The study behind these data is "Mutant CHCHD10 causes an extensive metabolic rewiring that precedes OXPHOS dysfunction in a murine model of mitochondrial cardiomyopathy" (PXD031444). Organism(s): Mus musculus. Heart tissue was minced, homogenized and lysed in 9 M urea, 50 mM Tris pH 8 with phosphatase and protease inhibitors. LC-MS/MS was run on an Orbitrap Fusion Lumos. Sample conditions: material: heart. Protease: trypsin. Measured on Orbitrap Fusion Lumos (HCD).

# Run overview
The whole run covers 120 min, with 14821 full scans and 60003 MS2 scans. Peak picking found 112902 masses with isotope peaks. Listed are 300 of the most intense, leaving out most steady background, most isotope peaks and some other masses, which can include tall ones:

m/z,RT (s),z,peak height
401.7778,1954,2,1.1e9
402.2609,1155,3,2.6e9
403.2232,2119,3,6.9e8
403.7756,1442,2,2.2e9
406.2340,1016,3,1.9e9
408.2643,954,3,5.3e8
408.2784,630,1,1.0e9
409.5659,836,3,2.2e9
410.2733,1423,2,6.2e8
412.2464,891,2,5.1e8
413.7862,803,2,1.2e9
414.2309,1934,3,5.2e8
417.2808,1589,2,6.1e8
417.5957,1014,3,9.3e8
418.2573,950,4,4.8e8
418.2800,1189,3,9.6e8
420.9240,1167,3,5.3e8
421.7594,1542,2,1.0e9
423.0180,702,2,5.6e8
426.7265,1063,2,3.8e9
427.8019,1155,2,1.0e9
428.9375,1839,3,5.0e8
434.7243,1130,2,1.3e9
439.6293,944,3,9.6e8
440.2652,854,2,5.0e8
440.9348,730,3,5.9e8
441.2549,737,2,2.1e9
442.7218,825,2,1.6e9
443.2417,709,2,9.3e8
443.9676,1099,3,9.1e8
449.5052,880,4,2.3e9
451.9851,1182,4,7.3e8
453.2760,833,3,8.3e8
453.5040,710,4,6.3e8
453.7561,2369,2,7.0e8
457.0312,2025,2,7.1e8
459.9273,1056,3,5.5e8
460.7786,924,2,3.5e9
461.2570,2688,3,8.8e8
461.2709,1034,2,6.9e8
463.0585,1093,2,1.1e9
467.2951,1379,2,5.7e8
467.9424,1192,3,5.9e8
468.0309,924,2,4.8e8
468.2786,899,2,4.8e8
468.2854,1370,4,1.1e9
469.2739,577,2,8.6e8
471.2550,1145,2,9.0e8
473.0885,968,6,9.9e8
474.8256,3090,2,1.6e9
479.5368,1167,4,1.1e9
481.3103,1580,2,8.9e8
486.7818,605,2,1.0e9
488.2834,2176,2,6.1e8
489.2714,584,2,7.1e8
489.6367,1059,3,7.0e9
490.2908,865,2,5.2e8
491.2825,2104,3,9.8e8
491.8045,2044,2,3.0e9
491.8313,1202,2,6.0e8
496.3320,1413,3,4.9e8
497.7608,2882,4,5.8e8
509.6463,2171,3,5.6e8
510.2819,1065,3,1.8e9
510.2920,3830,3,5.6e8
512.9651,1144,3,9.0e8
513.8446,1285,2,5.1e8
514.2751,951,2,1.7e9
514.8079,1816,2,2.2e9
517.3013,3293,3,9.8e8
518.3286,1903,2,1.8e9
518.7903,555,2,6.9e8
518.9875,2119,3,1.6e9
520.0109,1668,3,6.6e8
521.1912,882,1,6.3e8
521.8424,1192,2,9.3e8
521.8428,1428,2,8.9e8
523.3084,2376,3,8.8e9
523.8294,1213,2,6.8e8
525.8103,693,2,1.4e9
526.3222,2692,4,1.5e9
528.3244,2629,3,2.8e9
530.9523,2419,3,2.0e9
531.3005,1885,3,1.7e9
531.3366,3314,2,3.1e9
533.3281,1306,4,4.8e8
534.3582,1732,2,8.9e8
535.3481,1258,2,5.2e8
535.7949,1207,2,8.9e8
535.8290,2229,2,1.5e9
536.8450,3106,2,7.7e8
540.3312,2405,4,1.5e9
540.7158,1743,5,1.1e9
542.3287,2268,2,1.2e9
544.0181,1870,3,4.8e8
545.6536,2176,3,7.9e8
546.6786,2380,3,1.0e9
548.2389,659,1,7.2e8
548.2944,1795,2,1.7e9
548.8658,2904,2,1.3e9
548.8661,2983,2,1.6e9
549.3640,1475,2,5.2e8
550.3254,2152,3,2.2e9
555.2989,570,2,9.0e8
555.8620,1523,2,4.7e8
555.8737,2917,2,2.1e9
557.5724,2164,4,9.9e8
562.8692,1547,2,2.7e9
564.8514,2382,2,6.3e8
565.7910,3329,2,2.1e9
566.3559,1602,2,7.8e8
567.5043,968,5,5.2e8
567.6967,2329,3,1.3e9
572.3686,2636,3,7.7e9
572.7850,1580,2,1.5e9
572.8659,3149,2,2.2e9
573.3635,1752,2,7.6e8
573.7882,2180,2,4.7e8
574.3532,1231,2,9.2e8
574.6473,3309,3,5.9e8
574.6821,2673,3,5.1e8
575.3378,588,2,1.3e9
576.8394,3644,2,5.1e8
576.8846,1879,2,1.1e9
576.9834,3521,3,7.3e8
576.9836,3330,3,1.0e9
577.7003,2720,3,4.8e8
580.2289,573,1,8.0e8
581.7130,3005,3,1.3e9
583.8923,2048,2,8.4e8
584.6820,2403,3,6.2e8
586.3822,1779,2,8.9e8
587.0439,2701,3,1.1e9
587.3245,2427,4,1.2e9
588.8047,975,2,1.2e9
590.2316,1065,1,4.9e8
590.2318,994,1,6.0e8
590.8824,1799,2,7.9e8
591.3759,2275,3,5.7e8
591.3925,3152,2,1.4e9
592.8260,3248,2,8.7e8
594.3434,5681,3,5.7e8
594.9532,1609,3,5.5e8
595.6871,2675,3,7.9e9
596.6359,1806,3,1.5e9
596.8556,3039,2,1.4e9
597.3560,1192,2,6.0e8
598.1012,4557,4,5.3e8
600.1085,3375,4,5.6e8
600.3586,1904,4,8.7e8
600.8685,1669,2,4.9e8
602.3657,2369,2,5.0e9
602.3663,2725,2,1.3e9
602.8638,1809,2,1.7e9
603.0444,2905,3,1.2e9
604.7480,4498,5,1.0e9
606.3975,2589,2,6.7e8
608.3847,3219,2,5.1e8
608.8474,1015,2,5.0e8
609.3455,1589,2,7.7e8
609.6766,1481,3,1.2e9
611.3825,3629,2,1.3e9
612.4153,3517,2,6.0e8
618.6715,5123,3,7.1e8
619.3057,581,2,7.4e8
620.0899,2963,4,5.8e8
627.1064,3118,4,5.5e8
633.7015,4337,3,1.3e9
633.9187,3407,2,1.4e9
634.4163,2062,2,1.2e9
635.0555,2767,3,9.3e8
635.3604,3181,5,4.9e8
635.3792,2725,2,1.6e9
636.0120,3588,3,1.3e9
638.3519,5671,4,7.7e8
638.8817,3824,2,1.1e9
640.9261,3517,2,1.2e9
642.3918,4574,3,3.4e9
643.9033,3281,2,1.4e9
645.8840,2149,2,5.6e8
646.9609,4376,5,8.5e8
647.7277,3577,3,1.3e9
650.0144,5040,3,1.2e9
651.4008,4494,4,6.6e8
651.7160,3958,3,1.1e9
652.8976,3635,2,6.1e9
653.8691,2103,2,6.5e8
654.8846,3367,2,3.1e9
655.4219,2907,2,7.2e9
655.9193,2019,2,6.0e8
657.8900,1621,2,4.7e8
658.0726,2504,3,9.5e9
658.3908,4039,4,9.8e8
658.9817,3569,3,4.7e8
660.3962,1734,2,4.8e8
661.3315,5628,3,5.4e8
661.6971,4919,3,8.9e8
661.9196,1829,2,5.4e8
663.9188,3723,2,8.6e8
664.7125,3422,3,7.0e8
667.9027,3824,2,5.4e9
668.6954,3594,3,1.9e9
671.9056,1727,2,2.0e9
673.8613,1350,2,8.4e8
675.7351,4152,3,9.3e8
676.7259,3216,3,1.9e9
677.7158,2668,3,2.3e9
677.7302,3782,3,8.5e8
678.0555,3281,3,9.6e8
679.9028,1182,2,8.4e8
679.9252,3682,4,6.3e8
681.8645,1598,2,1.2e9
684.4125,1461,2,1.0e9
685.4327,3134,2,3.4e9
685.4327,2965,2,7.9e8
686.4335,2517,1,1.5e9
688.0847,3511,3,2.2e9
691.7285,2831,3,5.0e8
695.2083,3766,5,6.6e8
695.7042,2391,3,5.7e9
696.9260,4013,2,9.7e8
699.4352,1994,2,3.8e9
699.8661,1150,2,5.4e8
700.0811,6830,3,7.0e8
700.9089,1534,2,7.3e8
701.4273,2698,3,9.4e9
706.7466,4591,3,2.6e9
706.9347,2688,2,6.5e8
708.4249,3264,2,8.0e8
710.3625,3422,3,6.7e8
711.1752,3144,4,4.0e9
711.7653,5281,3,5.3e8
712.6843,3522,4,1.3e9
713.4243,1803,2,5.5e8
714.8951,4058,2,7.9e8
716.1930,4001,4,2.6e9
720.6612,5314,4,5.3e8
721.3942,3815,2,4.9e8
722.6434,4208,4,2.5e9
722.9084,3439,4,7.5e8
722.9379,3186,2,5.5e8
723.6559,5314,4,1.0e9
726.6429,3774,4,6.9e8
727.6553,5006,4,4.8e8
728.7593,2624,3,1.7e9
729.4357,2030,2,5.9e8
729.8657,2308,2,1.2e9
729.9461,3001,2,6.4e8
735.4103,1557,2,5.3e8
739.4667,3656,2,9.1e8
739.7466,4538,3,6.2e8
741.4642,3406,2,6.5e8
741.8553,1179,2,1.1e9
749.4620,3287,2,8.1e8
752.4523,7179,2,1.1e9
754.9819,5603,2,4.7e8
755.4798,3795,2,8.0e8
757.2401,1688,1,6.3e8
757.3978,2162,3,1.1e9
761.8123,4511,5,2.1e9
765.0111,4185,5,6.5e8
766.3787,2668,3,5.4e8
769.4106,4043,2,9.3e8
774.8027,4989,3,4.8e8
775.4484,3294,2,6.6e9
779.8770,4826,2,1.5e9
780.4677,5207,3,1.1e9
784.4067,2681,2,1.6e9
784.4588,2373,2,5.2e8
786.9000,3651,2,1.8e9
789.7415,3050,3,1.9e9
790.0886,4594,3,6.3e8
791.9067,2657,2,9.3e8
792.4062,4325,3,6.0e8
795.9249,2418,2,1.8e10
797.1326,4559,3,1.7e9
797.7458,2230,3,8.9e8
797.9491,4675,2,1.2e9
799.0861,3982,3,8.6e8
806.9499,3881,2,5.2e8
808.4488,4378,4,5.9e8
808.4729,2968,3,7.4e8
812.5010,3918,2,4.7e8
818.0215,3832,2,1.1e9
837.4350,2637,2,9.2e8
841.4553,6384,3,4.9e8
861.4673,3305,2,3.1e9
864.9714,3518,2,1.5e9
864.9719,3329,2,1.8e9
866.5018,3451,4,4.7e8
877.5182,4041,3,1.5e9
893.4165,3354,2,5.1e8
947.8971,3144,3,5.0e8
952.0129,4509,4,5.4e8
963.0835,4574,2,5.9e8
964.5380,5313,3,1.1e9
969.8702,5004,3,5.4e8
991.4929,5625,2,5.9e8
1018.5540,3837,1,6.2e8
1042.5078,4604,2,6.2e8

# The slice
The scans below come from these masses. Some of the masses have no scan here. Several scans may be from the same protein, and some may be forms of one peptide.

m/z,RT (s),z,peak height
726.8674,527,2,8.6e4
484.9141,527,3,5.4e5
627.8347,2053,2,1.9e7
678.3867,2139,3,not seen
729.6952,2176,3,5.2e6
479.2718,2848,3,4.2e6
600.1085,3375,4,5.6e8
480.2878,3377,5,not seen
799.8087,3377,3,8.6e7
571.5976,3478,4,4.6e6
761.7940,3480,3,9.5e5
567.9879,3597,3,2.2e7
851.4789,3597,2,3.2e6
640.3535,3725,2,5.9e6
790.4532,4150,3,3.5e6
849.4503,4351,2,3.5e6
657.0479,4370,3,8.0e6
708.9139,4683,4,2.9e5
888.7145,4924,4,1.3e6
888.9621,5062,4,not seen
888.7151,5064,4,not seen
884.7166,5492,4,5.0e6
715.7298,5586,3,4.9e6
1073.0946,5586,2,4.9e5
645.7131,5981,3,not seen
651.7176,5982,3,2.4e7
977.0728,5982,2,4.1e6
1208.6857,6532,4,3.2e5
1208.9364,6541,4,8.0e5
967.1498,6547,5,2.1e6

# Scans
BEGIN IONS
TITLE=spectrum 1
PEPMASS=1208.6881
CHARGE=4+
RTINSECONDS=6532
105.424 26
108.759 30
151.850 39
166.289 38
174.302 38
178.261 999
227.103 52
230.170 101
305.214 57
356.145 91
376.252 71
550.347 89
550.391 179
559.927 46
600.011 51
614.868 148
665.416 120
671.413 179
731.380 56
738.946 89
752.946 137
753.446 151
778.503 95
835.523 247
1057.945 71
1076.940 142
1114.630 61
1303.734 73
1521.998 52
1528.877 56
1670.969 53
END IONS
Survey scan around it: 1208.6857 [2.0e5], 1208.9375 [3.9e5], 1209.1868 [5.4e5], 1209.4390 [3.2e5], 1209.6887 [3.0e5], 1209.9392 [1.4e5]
Likeliest peptide: (tmtpro)-AGPHK(tmtpro)EIYPYVIQELRPTLNELGISTPEELGLDK(tmtpro)V (prob. 0.90)
Interpreted peaks:
305.214: tag ion
356.145: int. PEE
376.252: b1
550.347: b5++
550.391: y2
614.868: b6++
665.416: y3
671.413: b7++
752.946: b8++
753.446: b8++ M+1
778.503: y4
835.523: y5
1303.734: y9
1670.969: b24++

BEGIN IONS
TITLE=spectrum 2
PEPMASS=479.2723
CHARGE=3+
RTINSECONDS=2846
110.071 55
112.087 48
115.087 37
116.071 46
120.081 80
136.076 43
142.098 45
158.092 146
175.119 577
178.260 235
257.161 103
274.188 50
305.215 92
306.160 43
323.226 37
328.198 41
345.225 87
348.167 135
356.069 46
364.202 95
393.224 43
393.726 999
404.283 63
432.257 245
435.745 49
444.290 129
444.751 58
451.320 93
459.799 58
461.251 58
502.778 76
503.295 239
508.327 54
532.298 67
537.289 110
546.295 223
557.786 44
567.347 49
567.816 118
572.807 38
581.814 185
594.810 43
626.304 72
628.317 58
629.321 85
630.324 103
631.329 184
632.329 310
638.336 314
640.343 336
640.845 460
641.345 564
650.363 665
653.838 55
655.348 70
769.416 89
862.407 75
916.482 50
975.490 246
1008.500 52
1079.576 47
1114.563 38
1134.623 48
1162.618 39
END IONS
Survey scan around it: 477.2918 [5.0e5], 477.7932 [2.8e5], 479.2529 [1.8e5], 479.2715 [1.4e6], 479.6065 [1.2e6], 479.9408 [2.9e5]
Likeliest peptide: (tmtpro)-RLN(-nh3)DFASAVR (prob. 0.70)
Interpreted peaks:
112.087: immonium R-NH3
120.081: immonium F
158.092: y1-NH3
175.119: y1
257.161: y2-NH3
274.188: y2
305.215: tag ion
328.198: y3-NH3
345.225: y3
393.726: b4++
432.257: y4
502.778: b6++
503.295: y5
537.289: b7-H2O++
546.295: b7++
572.807: b8-H2O++
581.814: b8++
650.363: y6
769.416: b4-NH3
862.407: y8
916.482: b5-NH3
975.490: y9
1134.623: a8
1162.618: b8

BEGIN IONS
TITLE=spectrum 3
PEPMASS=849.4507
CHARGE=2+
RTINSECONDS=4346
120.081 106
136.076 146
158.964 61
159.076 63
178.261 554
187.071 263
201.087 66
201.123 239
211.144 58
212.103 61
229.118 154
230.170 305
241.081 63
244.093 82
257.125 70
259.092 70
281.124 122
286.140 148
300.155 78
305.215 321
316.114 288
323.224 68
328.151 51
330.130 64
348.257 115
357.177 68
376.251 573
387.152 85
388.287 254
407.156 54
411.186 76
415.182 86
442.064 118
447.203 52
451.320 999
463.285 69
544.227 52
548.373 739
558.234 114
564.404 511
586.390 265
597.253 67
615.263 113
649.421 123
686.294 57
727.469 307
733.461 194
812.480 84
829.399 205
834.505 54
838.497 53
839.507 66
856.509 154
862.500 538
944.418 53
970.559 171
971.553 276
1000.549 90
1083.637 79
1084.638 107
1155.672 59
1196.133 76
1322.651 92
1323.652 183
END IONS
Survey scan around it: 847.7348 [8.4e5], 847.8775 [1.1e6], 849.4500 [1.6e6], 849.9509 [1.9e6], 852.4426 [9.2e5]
Likeliest peptide: DLGEEALNEYLK(tmtpro) (prob. 0.99)
Interpreted peaks:
136.076: immonium Y
201.123: a2
229.118: b2
286.140: b3
300.155: int. LGE
305.215: tag ion
316.114: int. GEE
330.130: int. EEA
357.177: int. LNE
387.152: int. GEEA
407.156: int. NEY
415.182: b4
451.320: y1
544.227: b5
564.404: y2
597.253: b6-H2O
615.263: b6
727.469: y3
838.497: y4-H2O
856.509: y4
970.559: y5
1083.637: y6

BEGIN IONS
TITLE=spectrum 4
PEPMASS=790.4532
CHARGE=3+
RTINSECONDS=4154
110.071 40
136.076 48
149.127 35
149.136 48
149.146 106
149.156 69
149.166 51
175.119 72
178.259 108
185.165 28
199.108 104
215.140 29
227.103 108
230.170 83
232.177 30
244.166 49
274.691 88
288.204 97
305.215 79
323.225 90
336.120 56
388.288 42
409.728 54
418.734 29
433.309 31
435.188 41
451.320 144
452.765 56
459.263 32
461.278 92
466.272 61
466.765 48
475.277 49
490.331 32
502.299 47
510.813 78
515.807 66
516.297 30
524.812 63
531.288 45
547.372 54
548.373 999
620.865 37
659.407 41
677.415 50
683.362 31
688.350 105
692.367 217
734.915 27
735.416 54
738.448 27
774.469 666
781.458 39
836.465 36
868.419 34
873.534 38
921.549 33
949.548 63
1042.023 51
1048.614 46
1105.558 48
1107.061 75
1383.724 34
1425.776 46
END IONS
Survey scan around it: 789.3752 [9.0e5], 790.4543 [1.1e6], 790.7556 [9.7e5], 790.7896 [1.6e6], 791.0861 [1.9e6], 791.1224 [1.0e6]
Likeliest peptide: (tmtpro)-KGMNTLVGYDLVPEPK(tmtpro) (prob. 0.55); else K(tmtpro)GMNTLVGYDLVPEPK(tmtpro) (prob. 0.45)
The peaks do not settle the modification site.
Interpreted peaks for the first candidate:
136.076: immonium Y
199.108: int. PE-CO
215.140: int. TL
227.103: int. PE
274.691: y2++
305.215: tag ion
336.120: int. GYD
409.728: b5-H2O++
418.734: b5++
433.309: b1
435.188: int. VGYD
451.320: y1
466.272: b6-H2O++
466.765: b6-NH3++
475.277: b6++
490.331: b2
515.807: b7-H2O++
516.297: b7-NH3++
524.812: b7++
548.373: y2
659.407: y3-H2O
677.415: y3
683.362: b10-H2O++
692.367: b10++
735.416: b4
774.469: y4
836.465: b5
873.534: y5
921.549: a6
949.548: b6
1048.614: b7
1383.724: b10

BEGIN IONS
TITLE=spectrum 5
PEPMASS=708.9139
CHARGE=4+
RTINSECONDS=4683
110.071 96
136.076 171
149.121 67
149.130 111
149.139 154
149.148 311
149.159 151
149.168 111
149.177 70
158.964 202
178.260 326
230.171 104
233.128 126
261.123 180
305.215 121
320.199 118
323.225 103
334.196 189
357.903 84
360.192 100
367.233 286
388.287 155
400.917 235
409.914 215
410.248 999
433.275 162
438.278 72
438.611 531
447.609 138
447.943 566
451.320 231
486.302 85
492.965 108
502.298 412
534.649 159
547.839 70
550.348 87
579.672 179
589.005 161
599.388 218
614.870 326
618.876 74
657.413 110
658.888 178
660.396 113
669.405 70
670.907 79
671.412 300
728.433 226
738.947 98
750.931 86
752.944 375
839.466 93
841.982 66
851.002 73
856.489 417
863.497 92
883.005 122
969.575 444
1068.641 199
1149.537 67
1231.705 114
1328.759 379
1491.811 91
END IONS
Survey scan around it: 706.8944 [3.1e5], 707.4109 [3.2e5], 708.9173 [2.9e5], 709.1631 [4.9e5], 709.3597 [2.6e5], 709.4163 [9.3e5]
Against scan 1, this peptide measures about 1999.10 Da lighter. The peaks in common include that scan's b5++, b6++, b7++ and b8++.
Likeliest peptide: (tmtpro)-AGPHK(tmtpro)EIYPYVIQELRPTL (prob. 0.99)
Interpreted peaks:
110.071: immonium H
136.076: immonium Y
233.128: int. YP-CO
261.123: int. YP
305.215: tag ion
334.196: b4++
360.192: int. PYV
367.233: b5+++
410.248: b6+++
433.275: b2
447.943: b7+++
486.302: y4
502.298: b8+++
534.649: b9+++
550.348: b5++
589.005: b10+++
599.388: y5
614.870: b6++
671.412: b7++
728.433: y6
752.944: b8++
839.466: y7-NH3
856.489: y7
883.005: b10++
969.575: y8
1068.641: y9
1231.705: y10
1328.759: y11
1491.811: y12

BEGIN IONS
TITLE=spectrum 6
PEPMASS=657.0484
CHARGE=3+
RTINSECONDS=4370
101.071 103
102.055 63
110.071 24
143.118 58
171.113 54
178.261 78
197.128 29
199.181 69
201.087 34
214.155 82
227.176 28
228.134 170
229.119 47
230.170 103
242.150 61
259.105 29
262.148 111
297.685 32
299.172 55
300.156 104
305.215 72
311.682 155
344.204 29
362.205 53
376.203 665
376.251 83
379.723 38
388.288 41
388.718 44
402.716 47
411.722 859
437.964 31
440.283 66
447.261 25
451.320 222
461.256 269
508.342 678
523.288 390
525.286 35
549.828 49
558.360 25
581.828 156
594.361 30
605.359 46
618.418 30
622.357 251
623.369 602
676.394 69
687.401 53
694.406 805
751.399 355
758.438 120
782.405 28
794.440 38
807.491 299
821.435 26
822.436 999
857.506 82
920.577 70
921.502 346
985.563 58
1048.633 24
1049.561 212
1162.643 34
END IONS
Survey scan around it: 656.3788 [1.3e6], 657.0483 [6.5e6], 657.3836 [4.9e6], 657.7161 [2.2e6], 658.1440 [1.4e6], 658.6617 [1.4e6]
Likeliest peptide: (tmtpro)-AM(ox)VEAVQLIADGK(tmtpro) (prob. 0.99)
Interpreted peaks:
101.071: immonium Q
102.055: immonium E
143.118: int. AV-CO
171.113: int. AV
199.181: int. LI-CO
201.087: int. EA
214.155: int. QL-CO
227.176: int. LI
228.134: int. VQ
229.119: int. VE
242.150: int. QL
299.172: int. AVQ
300.156: int. VEA
305.215: tag ion
376.251: b1
451.320: y1
508.342: y2
523.288: b2
558.360: b3-CH4SO
594.361: a3
605.359: y3-H2O
622.357: b3
623.369: y3
676.394: y4-H2O
687.401: b4-CH4SO
694.406: y4
751.399: b4
758.438: b5-CH4SO
794.440: a5
807.491: y5
822.436: b5
857.506: b6-CH4SO
920.577: y6
921.502: b6
985.563: b7-CH4SO
1048.633: y7
1049.561: b7
1162.643: b8

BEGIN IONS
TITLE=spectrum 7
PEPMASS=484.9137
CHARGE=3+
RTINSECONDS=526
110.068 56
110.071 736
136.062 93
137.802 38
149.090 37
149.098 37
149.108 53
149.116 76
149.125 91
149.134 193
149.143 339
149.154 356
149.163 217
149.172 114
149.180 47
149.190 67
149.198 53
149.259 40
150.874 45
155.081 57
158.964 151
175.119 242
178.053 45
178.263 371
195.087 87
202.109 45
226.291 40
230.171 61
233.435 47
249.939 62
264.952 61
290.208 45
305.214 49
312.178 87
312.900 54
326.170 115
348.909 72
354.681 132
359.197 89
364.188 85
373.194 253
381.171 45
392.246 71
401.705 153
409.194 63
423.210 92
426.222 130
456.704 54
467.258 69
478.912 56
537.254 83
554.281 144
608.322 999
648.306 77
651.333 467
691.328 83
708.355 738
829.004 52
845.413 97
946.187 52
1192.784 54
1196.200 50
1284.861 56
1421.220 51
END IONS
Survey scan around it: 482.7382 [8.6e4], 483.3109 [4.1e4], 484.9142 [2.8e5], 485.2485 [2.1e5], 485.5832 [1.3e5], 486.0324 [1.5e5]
Likeliest peptide: (tmtpro)-STDHGPQNHR (prob. 0.99)
Interpreted peaks:
110.071: immonium H
155.081: int. GP
175.119: y1
195.087: int. HG
305.214: tag ion
312.178: y2
326.170: y5++
354.681: y6++
364.188: b4-H2O++
373.194: b4++
392.246: b1
401.705: b5++
409.194: y3-NH3
423.210: y7++
426.222: y3
478.912: p-H2O+++
537.254: y4-NH3
554.281: y4
608.322: b3
651.333: y5
691.328: y6-NH3
708.355: y6
845.413: y7

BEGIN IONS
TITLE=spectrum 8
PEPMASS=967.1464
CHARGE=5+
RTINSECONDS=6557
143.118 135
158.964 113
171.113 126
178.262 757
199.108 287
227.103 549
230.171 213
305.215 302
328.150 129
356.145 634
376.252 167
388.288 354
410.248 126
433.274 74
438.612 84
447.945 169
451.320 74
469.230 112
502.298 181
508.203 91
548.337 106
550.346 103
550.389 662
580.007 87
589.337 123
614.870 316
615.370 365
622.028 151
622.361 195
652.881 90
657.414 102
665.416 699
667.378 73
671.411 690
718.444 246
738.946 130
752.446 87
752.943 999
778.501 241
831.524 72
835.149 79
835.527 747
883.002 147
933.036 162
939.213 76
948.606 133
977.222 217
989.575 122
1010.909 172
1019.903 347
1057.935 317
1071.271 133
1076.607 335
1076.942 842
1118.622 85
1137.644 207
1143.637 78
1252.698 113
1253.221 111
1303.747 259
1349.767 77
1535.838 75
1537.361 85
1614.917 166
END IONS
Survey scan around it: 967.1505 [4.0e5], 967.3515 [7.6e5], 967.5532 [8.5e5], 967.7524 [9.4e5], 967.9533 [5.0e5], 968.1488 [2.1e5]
Same neutral mass as scan 1, in a different charge state and at about the same time. Shared peaks include scan 1's b6++, b7++, b8++, y2, y3, y4, y5 and y9.
Likeliest peptide: (tmtpro)-AGPHK(tmtpro)EIYPYVIQELRPTLNELGISTPEELGLDK(tmtpro)V (prob. 0.99)
Interpreted peaks:
143.118: int. LG-CO
171.113: int. LG
199.108: int. PT
227.103: int. PE
305.215: tag ion
328.150: int. TPE
356.145: int. PEE
376.252: b1
410.248: b6+++
433.274: b2
447.945: b7+++
469.230: int. PEEL
502.298: b8+++
548.337: int. DK(tmtpro)
550.346: b5++
550.389: y2
614.870: b6++
615.370: b6++ M+1
622.028: b11+++
622.361: b11+++ M+1
665.416: y3
671.411: b7++
718.444: int. GLDK(tmtpro)
752.943: b8++
778.501: y4
835.149: b16+++
835.527: y5
883.002: b10++
948.606: y6
1019.903: b21+++
1076.607: b23+++
1076.942: b23+++ M+1
1303.747: y9

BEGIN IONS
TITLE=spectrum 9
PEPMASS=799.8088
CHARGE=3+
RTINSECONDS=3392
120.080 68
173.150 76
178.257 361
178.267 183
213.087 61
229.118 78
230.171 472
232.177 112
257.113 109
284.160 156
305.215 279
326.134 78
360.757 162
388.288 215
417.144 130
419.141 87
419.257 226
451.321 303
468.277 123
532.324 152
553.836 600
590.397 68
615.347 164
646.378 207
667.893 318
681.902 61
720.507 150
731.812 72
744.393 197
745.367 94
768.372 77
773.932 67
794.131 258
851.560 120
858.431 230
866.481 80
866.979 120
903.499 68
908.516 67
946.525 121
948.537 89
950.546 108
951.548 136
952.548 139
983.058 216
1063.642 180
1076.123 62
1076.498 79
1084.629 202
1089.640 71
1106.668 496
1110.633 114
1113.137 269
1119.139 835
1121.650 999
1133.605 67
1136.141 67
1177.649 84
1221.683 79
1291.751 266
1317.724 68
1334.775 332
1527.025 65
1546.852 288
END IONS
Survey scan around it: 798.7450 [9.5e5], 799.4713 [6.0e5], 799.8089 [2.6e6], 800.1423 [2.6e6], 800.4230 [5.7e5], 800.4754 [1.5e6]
Likeliest peptide: (tmtpro)-NK(tmtpro)PDIDAWELRK(tmtpro) (prob. 0.99)
Interpreted peaks:
305.215: tag ion
360.757: y3++
419.257: b1
451.321: y1
532.324: b4++
553.836: y6++
590.397: y2-NH3
646.378: b6++
667.893: y8++
681.902: b7++
720.507: y3
773.932: y10++
794.131: p-NH3+++
851.560: b2
1063.642: b4
1089.640: y6-NH3
1106.668: y6
1221.683: y7
1291.751: b6
1334.775: y8
1546.852: y10

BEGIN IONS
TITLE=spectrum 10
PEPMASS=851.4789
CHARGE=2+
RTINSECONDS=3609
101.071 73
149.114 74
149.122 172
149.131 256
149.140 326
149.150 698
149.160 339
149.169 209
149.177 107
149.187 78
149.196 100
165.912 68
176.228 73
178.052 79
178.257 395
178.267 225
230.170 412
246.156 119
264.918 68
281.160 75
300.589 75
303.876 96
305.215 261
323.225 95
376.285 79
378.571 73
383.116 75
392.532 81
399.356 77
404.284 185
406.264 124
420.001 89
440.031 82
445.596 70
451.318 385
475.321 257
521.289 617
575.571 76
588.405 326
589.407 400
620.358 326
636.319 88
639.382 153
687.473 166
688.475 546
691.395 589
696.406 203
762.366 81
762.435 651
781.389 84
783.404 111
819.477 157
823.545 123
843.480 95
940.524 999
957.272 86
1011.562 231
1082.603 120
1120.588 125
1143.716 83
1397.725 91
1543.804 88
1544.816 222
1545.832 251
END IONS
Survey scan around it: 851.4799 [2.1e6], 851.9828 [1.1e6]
Likeliest peptide: (tmtpro)-TDVAAPFGGMK(tmtpro) (prob. 0.99)
Interpreted peaks:
305.215: tag ion
406.264: b1
451.318: y1
521.289: b2
620.358: b3
639.382: y3
691.395: b4
696.406: y4
762.435: b5
843.480: y5
940.524: y6
1011.562: y7
1082.603: y8
1120.588: b9

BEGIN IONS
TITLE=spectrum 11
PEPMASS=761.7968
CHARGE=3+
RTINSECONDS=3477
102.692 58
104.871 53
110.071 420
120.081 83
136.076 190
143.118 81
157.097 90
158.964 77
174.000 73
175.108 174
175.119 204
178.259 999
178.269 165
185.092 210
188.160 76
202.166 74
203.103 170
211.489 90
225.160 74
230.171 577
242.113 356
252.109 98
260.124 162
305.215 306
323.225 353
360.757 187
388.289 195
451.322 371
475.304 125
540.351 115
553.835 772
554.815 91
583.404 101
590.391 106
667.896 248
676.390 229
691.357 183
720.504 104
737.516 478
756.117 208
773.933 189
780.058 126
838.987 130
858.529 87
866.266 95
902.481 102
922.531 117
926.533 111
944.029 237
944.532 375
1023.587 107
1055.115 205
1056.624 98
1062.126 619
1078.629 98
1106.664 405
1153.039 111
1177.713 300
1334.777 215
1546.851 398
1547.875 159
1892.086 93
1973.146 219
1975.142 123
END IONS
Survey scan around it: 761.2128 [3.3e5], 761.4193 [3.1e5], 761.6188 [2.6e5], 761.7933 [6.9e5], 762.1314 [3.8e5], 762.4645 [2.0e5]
Compared with scan 9, the neutral mass is about 114.04 Da lighter. Shared peaks include that scan's y3, y3++, y6, y6++, y8, y8++, y10 and y10++. Shifted by that mass, divided by the ion's charge: that scan's b2 to 737.516 (b1 here), b4++ to 475.304 (b3++ here), b6 to 1177.713 (b5 here).
Likeliest peptide: (tmtpro)-K(tmtpro)PDIDAWELRK(tmtpro) (prob. 0.95)
Interpreted peaks:
305.215: tag ion
360.757: y3++
451.322: y1
475.304: b3++
553.835: y6++
590.391: y2-NH3
667.896: y8++
720.504: y3
737.516: b1
756.117: p-NH3+++
773.933: y10++
838.987: b9++
1106.664: y6
1177.713: b5
1334.777: y8
1546.851: y10

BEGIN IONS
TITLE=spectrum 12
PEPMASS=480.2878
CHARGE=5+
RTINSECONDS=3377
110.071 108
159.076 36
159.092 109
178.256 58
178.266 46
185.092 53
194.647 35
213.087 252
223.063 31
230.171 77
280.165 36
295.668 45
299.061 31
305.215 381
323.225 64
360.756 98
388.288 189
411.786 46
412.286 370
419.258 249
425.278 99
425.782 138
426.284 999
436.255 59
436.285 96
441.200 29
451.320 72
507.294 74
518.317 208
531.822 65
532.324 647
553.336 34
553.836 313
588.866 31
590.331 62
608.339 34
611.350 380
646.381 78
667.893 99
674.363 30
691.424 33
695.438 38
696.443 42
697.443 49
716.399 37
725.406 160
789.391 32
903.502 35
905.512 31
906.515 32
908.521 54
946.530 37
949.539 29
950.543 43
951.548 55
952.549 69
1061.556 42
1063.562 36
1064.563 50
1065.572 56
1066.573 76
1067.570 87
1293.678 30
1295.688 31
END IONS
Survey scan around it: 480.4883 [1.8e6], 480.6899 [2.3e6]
Same neutral mass as scan 9, at another charge and at about the same time. Recurring here: that scan's b1, b4++, b6++, y1, y3++, y6++ and y8++.
Likeliest peptide: (tmtpro)-NK(tmtpro)PDIDAWELRK(tmtpro) (prob. 0.99)
Interpreted peaks:
159.092: immonium W
185.092: int. PD-CO
213.087: int. PD
305.215: tag ion
360.756: y3++
419.258: b1
425.278: y4++
426.284: b2++
441.200: int. PDID
451.320: y1
518.317: y5++
532.324: b4++
553.836: y6++
588.866: b5++
611.350: y7++
646.381: b6++
667.893: y8++
716.399: y9-H2O++
725.406: y9++

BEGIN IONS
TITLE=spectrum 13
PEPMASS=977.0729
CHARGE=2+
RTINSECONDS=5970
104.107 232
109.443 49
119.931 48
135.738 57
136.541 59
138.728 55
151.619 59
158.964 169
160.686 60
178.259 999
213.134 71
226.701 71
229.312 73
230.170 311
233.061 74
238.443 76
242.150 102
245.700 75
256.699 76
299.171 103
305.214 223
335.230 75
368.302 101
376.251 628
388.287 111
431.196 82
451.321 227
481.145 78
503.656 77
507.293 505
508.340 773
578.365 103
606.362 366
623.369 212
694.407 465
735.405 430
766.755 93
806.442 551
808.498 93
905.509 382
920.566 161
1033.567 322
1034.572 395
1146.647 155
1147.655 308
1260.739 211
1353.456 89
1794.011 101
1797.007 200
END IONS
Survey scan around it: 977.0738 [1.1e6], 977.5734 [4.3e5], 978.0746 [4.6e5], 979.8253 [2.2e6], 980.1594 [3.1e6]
Against scan 6, this peptide measures about 15.99 Da lighter. Shared peaks include that scan's b1, y1, y2, y3, y4 and y6. Moved by the same mass: that scan's b2 to 507.293, b3 to 606.362, b4 to 735.405, b5 to 806.442, b6 to 905.509.
Likeliest peptide: (tmtpro)-AMVEAVQLIADGK(tmtpro) (prob. 0.99)
Interpreted peaks:
242.150: int. QL
299.171: int. AVQ
305.214: tag ion
376.251: b1
431.196: int. MVEA
451.321: y1
507.293: b2
508.340: y2
578.365: a3
606.362: b3
623.369: y3
694.407: y4
735.405: b4
806.442: b5
905.509: b6
920.566: y6
1033.567: b7
1034.572: b7 M+1
1146.647: b8

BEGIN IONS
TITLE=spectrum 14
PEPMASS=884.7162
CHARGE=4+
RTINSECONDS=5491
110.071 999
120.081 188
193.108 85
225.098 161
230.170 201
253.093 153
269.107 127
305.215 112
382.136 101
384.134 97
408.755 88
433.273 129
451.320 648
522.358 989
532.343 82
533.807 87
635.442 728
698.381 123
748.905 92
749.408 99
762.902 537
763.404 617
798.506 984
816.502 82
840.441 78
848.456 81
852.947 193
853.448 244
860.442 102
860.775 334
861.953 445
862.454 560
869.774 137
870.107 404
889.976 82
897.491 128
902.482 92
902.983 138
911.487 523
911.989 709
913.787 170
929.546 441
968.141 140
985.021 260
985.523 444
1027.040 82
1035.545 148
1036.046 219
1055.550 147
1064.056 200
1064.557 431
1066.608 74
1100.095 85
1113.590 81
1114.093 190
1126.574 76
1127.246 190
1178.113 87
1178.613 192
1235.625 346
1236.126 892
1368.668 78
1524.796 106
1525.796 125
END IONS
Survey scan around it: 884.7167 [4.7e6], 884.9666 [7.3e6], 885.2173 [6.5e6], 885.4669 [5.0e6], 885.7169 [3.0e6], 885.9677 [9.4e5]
Likeliest peptide: (tmtpro)-QVQRPGFFMEPTVFTGVEDHMYLAK(tmtpro) (prob. 0.99)
Interpreted peaks:
110.071: immonium H
120.081: immonium F
225.098: int. DH-CO
253.093: int. DH
269.107: int. HM
305.215: tag ion
382.136: int. EDH
384.134: int. DHM
408.755: b4++
433.273: b1
451.320: y1
522.358: y2
532.343: b2
533.807: y6++
635.442: y3
698.381: b9++
762.902: b10++
763.404: b10++ M+1
798.506: y4
816.502: b4
852.947: b12-H2O++
853.448: b12-H2O++ M+1
861.953: b12++
862.454: b12++ M+1
869.774: b20+++
870.107: b20+++ M+1
902.482: b13-H2O++
902.983: b13-H2O++ M+1
911.487: b13++
911.989: b13++ M+1
929.546: y5
985.021: b14++
985.523: b14++ M+1
1027.040: b15-NH3++
1035.545: b15++
1036.046: b15++ M+1
1055.550: b16-NH3++
1064.056: b16++
1064.557: b16++ M+1
1066.608: y6
1113.590: b17++
1114.093: b17++ M+1
1178.113: b18++
1178.613: b18++ M+1
1235.625: b19++
1236.126: b19++ M+1
1524.796: b10
1525.796: b10 M+1

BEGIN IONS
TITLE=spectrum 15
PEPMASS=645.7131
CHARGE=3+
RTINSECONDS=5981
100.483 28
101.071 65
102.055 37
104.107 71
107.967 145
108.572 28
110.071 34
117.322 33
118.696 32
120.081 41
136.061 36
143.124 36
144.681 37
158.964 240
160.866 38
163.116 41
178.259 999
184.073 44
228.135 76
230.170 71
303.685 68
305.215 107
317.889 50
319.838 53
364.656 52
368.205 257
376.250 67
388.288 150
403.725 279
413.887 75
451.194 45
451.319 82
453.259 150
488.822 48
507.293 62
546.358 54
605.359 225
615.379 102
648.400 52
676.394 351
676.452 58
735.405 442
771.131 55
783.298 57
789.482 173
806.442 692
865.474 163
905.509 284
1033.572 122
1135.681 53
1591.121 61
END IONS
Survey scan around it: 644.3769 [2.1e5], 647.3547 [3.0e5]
Against scan 13, this peptide measures about 18.01 Da lighter. The peaks in common include that scan's b1, b2, b4, b5, b6, b7 and y1. Shifted by that mass: scan 13's y3 to 605.359, y4 to 676.394.
Likeliest peptide: (tmtpro)-AMVEAVQLIAD(-h2o)GK(tmtpro) (prob. 0.90)
Interpreted peaks:
101.071: immonium Q
102.055: immonium E
305.215: tag ion
376.250: b1
451.319: y1
507.293: b2
605.359: y3
676.394: y4
735.405: b4
789.482: y5
806.442: b5
905.509: b6
1033.572: b7

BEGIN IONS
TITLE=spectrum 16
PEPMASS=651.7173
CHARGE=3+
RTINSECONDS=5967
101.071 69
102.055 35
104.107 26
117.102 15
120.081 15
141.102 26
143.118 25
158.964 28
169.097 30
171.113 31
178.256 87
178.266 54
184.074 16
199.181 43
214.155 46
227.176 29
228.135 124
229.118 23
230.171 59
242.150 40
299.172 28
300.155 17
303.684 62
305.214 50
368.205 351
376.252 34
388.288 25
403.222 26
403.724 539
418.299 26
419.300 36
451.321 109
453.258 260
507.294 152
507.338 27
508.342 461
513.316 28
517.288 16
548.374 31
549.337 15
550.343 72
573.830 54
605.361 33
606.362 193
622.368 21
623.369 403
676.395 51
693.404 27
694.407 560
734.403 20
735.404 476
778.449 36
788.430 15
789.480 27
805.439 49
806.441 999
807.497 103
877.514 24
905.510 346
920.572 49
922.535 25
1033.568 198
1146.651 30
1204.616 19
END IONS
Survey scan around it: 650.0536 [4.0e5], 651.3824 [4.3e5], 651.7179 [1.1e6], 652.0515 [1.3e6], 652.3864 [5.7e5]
Same neutral mass as scan 13, at another charge and at about the same time. Shared peaks include that scan's b6, b7, b8, y1, y2, y3, y4 and y6.
Likeliest peptide: (tmtpro)-AMVEAVQLIADGK(tmtpro) (prob. 0.99)
Interpreted peaks:
101.071: immonium Q
102.055: immonium E
143.118: int. AV-CO
171.113: int. AV
199.181: int. LI-CO
214.155: int. QL-CO
227.176: int. LI
228.135: int. VQ
229.118: int. VE
242.150: int. QL
299.172: int. AVQ
300.155: int. VEA
305.214: tag ion
376.252: b1
451.321: y1
507.294: b2
508.342: y2
605.361: y3-H2O
606.362: b3
623.369: y3
676.395: y4-H2O
694.407: y4
735.404: b4
778.449: a5
788.430: b5-H2O
789.480: y5-H2O
806.441: b5
807.497: y5
877.514: a6
905.510: b6
920.572: y6
1033.568: b7
1146.651: b8

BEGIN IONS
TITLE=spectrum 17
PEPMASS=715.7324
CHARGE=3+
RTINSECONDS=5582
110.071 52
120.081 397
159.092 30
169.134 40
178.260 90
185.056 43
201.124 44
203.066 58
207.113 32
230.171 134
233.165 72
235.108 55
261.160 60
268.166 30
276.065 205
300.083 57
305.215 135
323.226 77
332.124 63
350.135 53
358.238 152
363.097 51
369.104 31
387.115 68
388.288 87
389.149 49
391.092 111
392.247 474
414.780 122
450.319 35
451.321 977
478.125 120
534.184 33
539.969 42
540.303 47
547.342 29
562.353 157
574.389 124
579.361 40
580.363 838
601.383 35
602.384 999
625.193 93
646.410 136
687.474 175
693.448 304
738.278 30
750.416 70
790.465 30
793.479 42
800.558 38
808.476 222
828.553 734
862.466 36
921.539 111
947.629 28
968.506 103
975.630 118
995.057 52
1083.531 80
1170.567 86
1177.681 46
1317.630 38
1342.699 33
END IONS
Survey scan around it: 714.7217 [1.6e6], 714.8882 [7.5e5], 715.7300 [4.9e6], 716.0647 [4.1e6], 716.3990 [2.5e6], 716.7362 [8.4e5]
Likeliest peptide: (tmtpro)-SPLIIFSDC(cam)DLEK(tmtpro) (prob. 0.99)
Interpreted peaks:
120.081: immonium F
185.056: int. SD-H2O
203.066: int. SD
207.113: int. FS-CO
233.165: int. IF-CO
235.108: int. FS
261.160: int. IF
276.065: int. DC(cam)
305.215: tag ion
332.124: int. FSD-H2O
350.135: int. FSD
363.097: int. SDC(cam)
389.149: int. C(cam)DL
391.092: int. DC(cam)D
392.247: b1
451.321: y1
478.125: int. SDC(cam)D
562.353: y2-H2O
574.389: a3
580.363: y2
602.384: b3
693.448: y3
790.465: y4-H2O
800.558: a5
808.476: y4
828.553: b5
947.629: a6
968.506: y5
975.630: b6
1083.531: y6
1170.567: y7
1177.681: b8
1317.630: y8

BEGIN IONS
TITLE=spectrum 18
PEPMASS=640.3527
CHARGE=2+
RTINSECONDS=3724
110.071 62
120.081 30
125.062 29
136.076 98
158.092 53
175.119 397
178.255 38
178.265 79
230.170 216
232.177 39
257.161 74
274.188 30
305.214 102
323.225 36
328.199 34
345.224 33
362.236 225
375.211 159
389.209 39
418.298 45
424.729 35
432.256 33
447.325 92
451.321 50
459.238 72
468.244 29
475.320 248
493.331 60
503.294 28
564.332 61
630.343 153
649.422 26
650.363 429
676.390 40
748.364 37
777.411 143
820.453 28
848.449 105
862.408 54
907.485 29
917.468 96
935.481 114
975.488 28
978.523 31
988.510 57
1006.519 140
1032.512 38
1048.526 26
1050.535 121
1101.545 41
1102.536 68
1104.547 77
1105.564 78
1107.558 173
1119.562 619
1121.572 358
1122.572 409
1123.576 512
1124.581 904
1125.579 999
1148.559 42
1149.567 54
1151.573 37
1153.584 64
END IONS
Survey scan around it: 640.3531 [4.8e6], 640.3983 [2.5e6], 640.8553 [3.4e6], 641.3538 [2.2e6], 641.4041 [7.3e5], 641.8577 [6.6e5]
Likeliest peptide: (tmtpro)-LN(-nh3)DFASAVR (prob. 0.70)
Interpreted peaks:
120.081: immonium F
158.092: y1-NH3
175.119: y1
257.161: y2-NH3
274.188: y2
305.214: tag ion
328.199: y3-NH3
345.224: y3
418.298: b1
432.256: y4
503.294: y5
630.343: b3
650.363: y6
748.364: y7-NH3
777.411: b4
820.453: a5
848.449: b5
862.408: y8
907.485: a6
917.468: b6-H2O
935.481: b6
978.523: a7
988.510: b7-H2O
1006.519: b7

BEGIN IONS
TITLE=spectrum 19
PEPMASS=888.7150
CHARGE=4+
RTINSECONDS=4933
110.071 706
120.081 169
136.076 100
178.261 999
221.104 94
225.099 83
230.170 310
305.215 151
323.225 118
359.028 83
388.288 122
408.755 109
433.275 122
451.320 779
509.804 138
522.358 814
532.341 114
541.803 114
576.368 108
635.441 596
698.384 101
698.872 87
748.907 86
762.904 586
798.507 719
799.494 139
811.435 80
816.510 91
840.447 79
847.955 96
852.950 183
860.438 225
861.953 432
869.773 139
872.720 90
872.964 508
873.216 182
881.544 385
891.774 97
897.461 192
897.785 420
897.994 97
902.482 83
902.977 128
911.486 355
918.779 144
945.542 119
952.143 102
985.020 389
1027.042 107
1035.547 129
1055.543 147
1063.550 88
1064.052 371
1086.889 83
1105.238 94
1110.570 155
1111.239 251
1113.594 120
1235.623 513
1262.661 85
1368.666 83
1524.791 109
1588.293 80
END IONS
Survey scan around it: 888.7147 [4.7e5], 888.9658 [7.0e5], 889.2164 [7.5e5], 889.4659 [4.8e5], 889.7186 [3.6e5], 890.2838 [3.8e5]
Relative to scan 14, this peptide measures about 16.00 Da heavier. The peaks in common include that scan's b16++, b17++, b19++, b20+++, y1, y2, y3 and y4. Moved by the same mass, divided by the ion's charge: that scan's y5 to 945.542, y6++ to 541.803.
Likeliest peptide: (tmtpro)-QVQRPGFFMEPTVFTGVEDHM(ox)YLAK(tmtpro) (prob. 0.99)
Interpreted peaks:
110.071: immonium H
120.081: immonium F
136.076: immonium Y
305.215: tag ion
408.755: b4++
433.275: b1
451.320: y1
509.804: y6-CH4SO++
522.358: y2
532.341: b2
541.803: y6++
635.441: y3
698.384: b9++
762.904: b10++
798.507: y4
811.435: b11++
816.510: b4
852.950: b12-H2O++
861.953: b12++
869.773: b20+++
872.720: p-CH4SO++++
881.544: y5-CH4SO
902.482: b13-H2O++
902.977: b13-NH3++
911.486: b13++
918.779: b21+++
945.542: y5
985.020: b14++
1027.042: b15-NH3++
1035.547: b15++
1055.543: b16-NH3++
1064.052: b16++
1113.594: b17++
1235.623: b19++
1368.666: y21++
1524.791: b10

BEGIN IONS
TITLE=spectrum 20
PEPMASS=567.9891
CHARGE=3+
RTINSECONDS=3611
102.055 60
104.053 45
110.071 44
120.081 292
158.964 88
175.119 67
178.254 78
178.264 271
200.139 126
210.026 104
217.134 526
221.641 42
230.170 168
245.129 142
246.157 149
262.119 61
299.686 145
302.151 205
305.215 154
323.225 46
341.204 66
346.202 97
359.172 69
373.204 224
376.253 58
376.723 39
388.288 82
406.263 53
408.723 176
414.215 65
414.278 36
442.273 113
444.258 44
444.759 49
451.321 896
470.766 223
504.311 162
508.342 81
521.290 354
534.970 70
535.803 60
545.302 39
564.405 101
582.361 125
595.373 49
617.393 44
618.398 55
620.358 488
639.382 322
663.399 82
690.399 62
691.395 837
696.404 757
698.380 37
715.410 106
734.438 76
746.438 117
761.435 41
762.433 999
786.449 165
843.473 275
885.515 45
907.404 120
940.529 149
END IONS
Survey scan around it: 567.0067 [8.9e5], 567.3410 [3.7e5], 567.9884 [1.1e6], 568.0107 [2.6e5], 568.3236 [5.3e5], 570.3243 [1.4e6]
The same neutral mass as scan 10, at another charge and at about the same time. Recurring here: scan 10's b3, b4, b5, y1, y3, y4, y5 and y6.
Likeliest peptide: (tmtpro)-TDVAAPFGGMK(tmtpro) (prob. 0.99)
Interpreted peaks:
104.053: immonium M
120.081: immonium F
217.134: int. PF-CO
245.129: int. PF
262.119: int. FGG
302.151: int. PFG
305.215: tag ion
359.172: int. PFGG
406.263: b1
451.321: y1
470.766: y6++
521.290: b2
582.361: y2
620.358: b3
639.382: y3
663.399: a4
691.395: b4
696.404: y4
734.438: a5
762.433: b5
843.473: y5
940.529: y6
Likely co-fragmented peptide: (tmtpro)-HVGM(ox)AVAGLLADAR [z=3] - y1 175.119, y2 246.157, y5 545.302, y7 715.410, y8 786.449, y9 885.515

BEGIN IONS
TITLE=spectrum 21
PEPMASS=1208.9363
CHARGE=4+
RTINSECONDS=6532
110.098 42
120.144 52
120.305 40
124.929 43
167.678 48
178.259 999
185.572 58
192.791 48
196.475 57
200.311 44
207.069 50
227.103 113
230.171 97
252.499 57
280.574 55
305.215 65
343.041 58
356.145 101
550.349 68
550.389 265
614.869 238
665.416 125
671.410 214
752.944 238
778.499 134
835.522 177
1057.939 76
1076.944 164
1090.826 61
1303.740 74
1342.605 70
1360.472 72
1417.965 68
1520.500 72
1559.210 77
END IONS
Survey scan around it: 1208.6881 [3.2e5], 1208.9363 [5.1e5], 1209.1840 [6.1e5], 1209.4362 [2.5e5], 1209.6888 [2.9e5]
Likeliest peptide: (tmtpro)-AGPHK(tmtpro)EIYPYVIQELRPTLNELGISTPEELGLDK(tmtpro)V isolated at M+1 (prob. 0.85)
Interpreted peaks:
305.215: tag ion
356.145: int. PEE
550.349: b5++
550.389: y2
614.869: b6++
665.416: y3
671.410: b7++
752.944: b8++
778.499: y4
835.522: y5
1303.740: y9

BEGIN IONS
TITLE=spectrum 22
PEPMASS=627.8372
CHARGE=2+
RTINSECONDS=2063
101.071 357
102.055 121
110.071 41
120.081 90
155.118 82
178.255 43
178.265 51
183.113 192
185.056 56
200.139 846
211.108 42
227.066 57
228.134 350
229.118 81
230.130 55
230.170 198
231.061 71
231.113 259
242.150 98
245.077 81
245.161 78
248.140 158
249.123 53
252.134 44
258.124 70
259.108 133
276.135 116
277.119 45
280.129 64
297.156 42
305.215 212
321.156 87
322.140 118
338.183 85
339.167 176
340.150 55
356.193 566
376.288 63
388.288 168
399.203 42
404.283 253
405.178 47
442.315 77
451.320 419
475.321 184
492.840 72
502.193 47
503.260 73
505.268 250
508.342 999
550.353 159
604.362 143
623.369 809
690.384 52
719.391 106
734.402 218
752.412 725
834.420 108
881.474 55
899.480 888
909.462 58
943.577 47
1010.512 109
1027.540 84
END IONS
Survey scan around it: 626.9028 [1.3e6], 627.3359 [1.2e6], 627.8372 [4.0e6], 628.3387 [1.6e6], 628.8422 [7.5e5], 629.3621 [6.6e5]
Likeliest peptide: NLQFEDGK(tmtpro) (prob. 0.99)
Interpreted peaks:
101.071: immonium Q
102.055: immonium E
120.081: immonium F
200.139: a2
211.108: b2-NH3
227.066: int. ED-H2O
228.134: b2
242.150: int. LQ
245.077: int. ED
248.140: int. QF-CO
249.123: int. FE-CO
259.108: int. FE-H2O
276.135: int. QF
277.119: int. FE
305.215: tag ion
338.183: b3-H2O
339.167: b3-NH3
356.193: b3
405.178: int. QFE
451.320: y1
503.260: b4
505.268: y6-H2O++
508.342: y2
623.369: y3
734.402: y4-H2O
752.412: y4
881.474: y5-H2O
899.480: y5
1010.512: y6-NH3
1027.540: y6

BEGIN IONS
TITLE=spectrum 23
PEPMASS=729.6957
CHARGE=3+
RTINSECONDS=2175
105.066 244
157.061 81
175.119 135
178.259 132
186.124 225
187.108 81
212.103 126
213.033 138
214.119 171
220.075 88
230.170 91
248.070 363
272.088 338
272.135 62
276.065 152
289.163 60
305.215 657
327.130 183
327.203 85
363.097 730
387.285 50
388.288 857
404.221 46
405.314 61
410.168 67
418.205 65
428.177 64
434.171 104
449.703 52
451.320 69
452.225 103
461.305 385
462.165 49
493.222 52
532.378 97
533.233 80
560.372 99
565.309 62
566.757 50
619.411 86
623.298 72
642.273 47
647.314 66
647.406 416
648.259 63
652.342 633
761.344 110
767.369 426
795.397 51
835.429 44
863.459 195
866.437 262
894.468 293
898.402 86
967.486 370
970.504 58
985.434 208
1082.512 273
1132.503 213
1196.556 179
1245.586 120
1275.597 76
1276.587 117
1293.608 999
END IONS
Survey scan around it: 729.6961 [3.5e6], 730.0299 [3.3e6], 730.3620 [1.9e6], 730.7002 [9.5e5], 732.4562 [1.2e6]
Likeliest peptide: SC(cam)DVK(tmtpro)PNDTVDSLYNR (prob. 0.99)
Interpreted peaks:
175.119: y1
212.103: int. PN
220.075: a2
248.070: b2
272.135: y2-NH3
276.065: int. C(cam)D
289.163: y2
305.215: tag ion
327.130: int. PND
363.097: b3
428.177: int. PNDT
434.171: a4
452.225: y3
462.165: b4
532.378: int. VK(tmtpro)
565.309: y4
642.273: int. PNDTVD
647.314: y11++
647.406: int. DVK(tmtpro)
652.342: y5
767.369: y6
863.459: y12++
866.437: y7
894.468: b5
967.486: y8
970.504: y14++
1082.512: y9
1196.556: y10
1275.597: y11-H2O
1276.587: y11-NH3
1293.608: y11

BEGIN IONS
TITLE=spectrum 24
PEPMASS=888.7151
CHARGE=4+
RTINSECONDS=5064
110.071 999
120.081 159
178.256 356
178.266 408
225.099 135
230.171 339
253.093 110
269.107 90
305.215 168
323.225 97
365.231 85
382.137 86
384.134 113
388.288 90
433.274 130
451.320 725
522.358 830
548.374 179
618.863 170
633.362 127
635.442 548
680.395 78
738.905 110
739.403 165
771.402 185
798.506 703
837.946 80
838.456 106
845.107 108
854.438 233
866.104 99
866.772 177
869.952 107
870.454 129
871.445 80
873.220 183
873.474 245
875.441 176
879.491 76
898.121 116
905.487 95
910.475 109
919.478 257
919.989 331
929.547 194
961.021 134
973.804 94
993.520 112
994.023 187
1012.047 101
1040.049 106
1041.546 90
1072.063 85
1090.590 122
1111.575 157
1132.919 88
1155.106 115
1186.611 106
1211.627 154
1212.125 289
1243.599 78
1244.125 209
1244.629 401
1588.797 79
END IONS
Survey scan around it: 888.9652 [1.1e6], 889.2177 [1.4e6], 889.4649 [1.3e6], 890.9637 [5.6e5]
The same precursor as scan 19, but 2 min later. A modification may sit on another residue here, which would move the fragments between the two sites. The peaks in common include that scan's b1, y1, y2, y3 and y4.
Likeliest peptide: (tmtpro)-QVQRPGFFM(ox)EPTVFTGVEDHMYLAK(tmtpro) (prob. 0.90)
Interpreted peaks:
110.071: immonium H
120.081: immonium F
305.215: tag ion
382.137: int. EDH
384.134: int. DHM
433.274: b1
451.320: y1
522.358: y2
635.442: y3
798.506: y4
869.952: b12++
870.454: b12++ M+1
910.475: b13-H2O++
919.478: b13++
929.547: y5
1072.063: b16++

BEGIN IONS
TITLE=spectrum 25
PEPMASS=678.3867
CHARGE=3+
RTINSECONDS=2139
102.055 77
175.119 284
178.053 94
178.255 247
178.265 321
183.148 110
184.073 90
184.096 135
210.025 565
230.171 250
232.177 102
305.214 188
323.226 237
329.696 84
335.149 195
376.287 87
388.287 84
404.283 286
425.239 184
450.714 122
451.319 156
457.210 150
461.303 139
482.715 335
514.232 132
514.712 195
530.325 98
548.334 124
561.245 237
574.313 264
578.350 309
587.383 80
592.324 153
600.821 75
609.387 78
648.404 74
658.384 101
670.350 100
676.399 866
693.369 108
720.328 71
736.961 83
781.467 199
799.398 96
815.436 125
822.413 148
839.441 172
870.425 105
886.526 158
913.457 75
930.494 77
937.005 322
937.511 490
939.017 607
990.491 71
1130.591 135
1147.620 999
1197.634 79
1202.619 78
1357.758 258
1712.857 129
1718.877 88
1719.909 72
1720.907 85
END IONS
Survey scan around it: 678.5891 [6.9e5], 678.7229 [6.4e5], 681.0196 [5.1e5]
Likeliest peptide: (tmtpro)-VGSQPLPGK(tmtpro)PEC(cam)R (prob. 0.99)
Interpreted peaks:
102.055: immonium E
175.119: y1
305.214: tag ion
335.149: y2
376.287: a1
404.283: b1
461.303: b2
530.325: b3-H2O
548.334: b3
561.245: y4
574.313: y7++
587.383: int. PGK(tmtpro)
648.404: a4
658.384: b4-H2O
676.399: b4
736.961: b9++
815.436: y12++
886.526: b6
1130.591: y7-NH3
1147.620: y7
1357.758: y9

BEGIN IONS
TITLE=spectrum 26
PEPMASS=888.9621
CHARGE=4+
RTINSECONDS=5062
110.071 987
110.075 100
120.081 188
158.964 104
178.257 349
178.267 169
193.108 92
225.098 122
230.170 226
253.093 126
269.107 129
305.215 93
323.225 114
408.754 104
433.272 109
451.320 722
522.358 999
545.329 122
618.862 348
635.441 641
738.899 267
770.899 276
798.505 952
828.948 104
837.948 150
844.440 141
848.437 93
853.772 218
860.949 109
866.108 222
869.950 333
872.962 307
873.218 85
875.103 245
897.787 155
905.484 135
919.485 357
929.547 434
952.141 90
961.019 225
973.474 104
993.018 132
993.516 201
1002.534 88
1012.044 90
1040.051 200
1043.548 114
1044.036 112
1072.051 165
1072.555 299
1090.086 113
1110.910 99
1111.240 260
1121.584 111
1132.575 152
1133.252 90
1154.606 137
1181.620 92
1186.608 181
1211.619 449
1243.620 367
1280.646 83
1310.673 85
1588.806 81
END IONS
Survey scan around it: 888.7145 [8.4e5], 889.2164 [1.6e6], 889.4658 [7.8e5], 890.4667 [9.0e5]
Likeliest peptide: (tmtpro)-QVQRPGFFM(ox)EPTVFTGVEDHMYLAK(tmtpro) isolated at M+1 (prob. 0.50); else (tmtpro)-QVQRP(ox)GFFMEPTVFTGVEDHMYLAK(tmtpro) isolated at M+1 (prob. 0.50)
The peaks do not settle the modification site.
Interpreted peaks for the first candidate:
110.071: immonium H
120.081: immonium F
225.098: int. DH-CO
253.093: int. DH
269.107: int. HM
305.215: tag ion
408.754: b4++
433.272: b1
451.320: y1
522.358: y2
635.441: y3
770.899: b10++
798.505: y4
860.949: b12-H2O++
869.950: b12++
875.103: b20+++
919.485: b13++
929.547: y5
993.018: b14++
993.516: b14++ M+1
1043.548: b15++
1072.051: b16++
1072.555: b16++ M+1
1121.584: b17++
1243.620: b19++
1310.673: y8

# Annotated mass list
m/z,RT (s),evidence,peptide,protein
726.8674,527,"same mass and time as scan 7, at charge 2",(tmtpro)-STDHGPQNHR,Aldh1l2
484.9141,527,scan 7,(tmtpro)-STDHGPQNHR,Aldh1l2
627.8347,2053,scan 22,NLQFEDGK(tmtpro),Aldh1l2
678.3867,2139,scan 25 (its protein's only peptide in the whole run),(tmtpro)-VGSQPLPGK(tmtpro)PEC(cam)R,Ntpcr (rests on one peptide)
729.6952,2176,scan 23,SC(cam)DVK(tmtpro)PNDTVDSLYNR,Aldh1l2
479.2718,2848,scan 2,(tmtpro)-RLN(-nh3)DFASAVR (uncertain),"Cox5a, if the peptide is right"
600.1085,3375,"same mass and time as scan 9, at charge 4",(tmtpro)-NK(tmtpro)PDIDAWELRK(tmtpro),Cox5a
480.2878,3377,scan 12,(tmtpro)-NK(tmtpro)PDIDAWELRK(tmtpro),Cox5a
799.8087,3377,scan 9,(tmtpro)-NK(tmtpro)PDIDAWELRK(tmtpro),Cox5a
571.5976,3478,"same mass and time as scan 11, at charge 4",(tmtpro)-K(tmtpro)PDIDAWELRK(tmtpro),Cox5a
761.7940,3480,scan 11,(tmtpro)-K(tmtpro)PDIDAWELRK(tmtpro),Cox5a
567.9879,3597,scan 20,(tmtpro)-TDVAAPFGGMK(tmtpro),Aldh1l2
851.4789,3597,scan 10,(tmtpro)-TDVAAPFGGMK(tmtpro),Aldh1l2
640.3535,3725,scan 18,(tmtpro)-LN(-nh3)DFASAVR (uncertain),"Cox5a, if the peptide is right"
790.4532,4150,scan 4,(tmtpro)-KGMNTLVGYDLVPEPK(tmtpro) (site uncertain),Cox5a
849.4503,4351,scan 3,DLGEEALNEYLK(tmtpro),Aldh1l2
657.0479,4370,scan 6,(tmtpro)-AM(ox)VEAVQLIADGK(tmtpro),Aldh1l2
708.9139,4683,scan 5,(tmtpro)-AGPHK(tmtpro)EIYPYVIQELRPTL,Cox5a
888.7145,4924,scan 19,(tmtpro)-QVQRPGFFMEPTVFTGVEDHM(ox)YLAK(tmtpro),Aldh1l2
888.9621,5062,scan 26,(tmtpro)-QVQRPGFFM(ox)EPTVFTGVEDHMYLAK(tmtpro) isolated at M+1 (site uncertain),Aldh1l2
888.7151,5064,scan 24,(tmtpro)-QVQRPGFFM(ox)EPTVFTGVEDHMYLAK(tmtpro),Aldh1l2
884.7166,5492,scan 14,(tmtpro)-QVQRPGFFMEPTVFTGVEDHMYLAK(tmtpro),Aldh1l2
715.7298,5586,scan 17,(tmtpro)-SPLIIFSDC(cam)DLEK(tmtpro),Aldh1l2
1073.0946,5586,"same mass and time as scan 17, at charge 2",(tmtpro)-SPLIIFSDC(cam)DLEK(tmtpro),Aldh1l2
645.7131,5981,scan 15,(tmtpro)-AMVEAVQLIAD(-h2o)GK(tmtpro),Aldh1l2
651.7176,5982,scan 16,(tmtpro)-AMVEAVQLIADGK(tmtpro),Aldh1l2
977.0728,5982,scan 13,(tmtpro)-AMVEAVQLIADGK(tmtpro),Aldh1l2
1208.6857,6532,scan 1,(tmtpro)-AGPHK(tmtpro)EIYPYVIQELRPTLNELGISTPEELGLDK(tmtpro)V,Cox5a
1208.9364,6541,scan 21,(tmtpro)-AGPHK(tmtpro)EIYPYVIQELRPTLNELGISTPEELGLDK(tmtpro)V isolated at M+1,Cox5a
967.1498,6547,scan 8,(tmtpro)-AGPHK(tmtpro)EIYPYVIQELRPTLNELGISTPEELGLDK(tmtpro)V,Cox5a

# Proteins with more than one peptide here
- Scans 1, 4, 5, 8, 9, 11, 12 and 21: 5 peptides of Cytochrome c oxidase subunit 5A, mitochondrial (Cox5a, P12787). These scans cover residues 57-83 and 112-146 of its 146 residues. Scans 2 and 18 may belong here too.
- Scans 3, 6, 7, 10, 13, 14, 15, 16, 17, 19, 20, 22, 23, 24 and 26: 8 peptides of Mitochondrial 10-formyltetrahydrofolate dehydrogenase (Aldh1l2, Q8K009). These scans cover residues 173-188, 197-209, 312-319, 699-711, 764-773, 799-823, 887-897 and 904-915 of its 923 residues.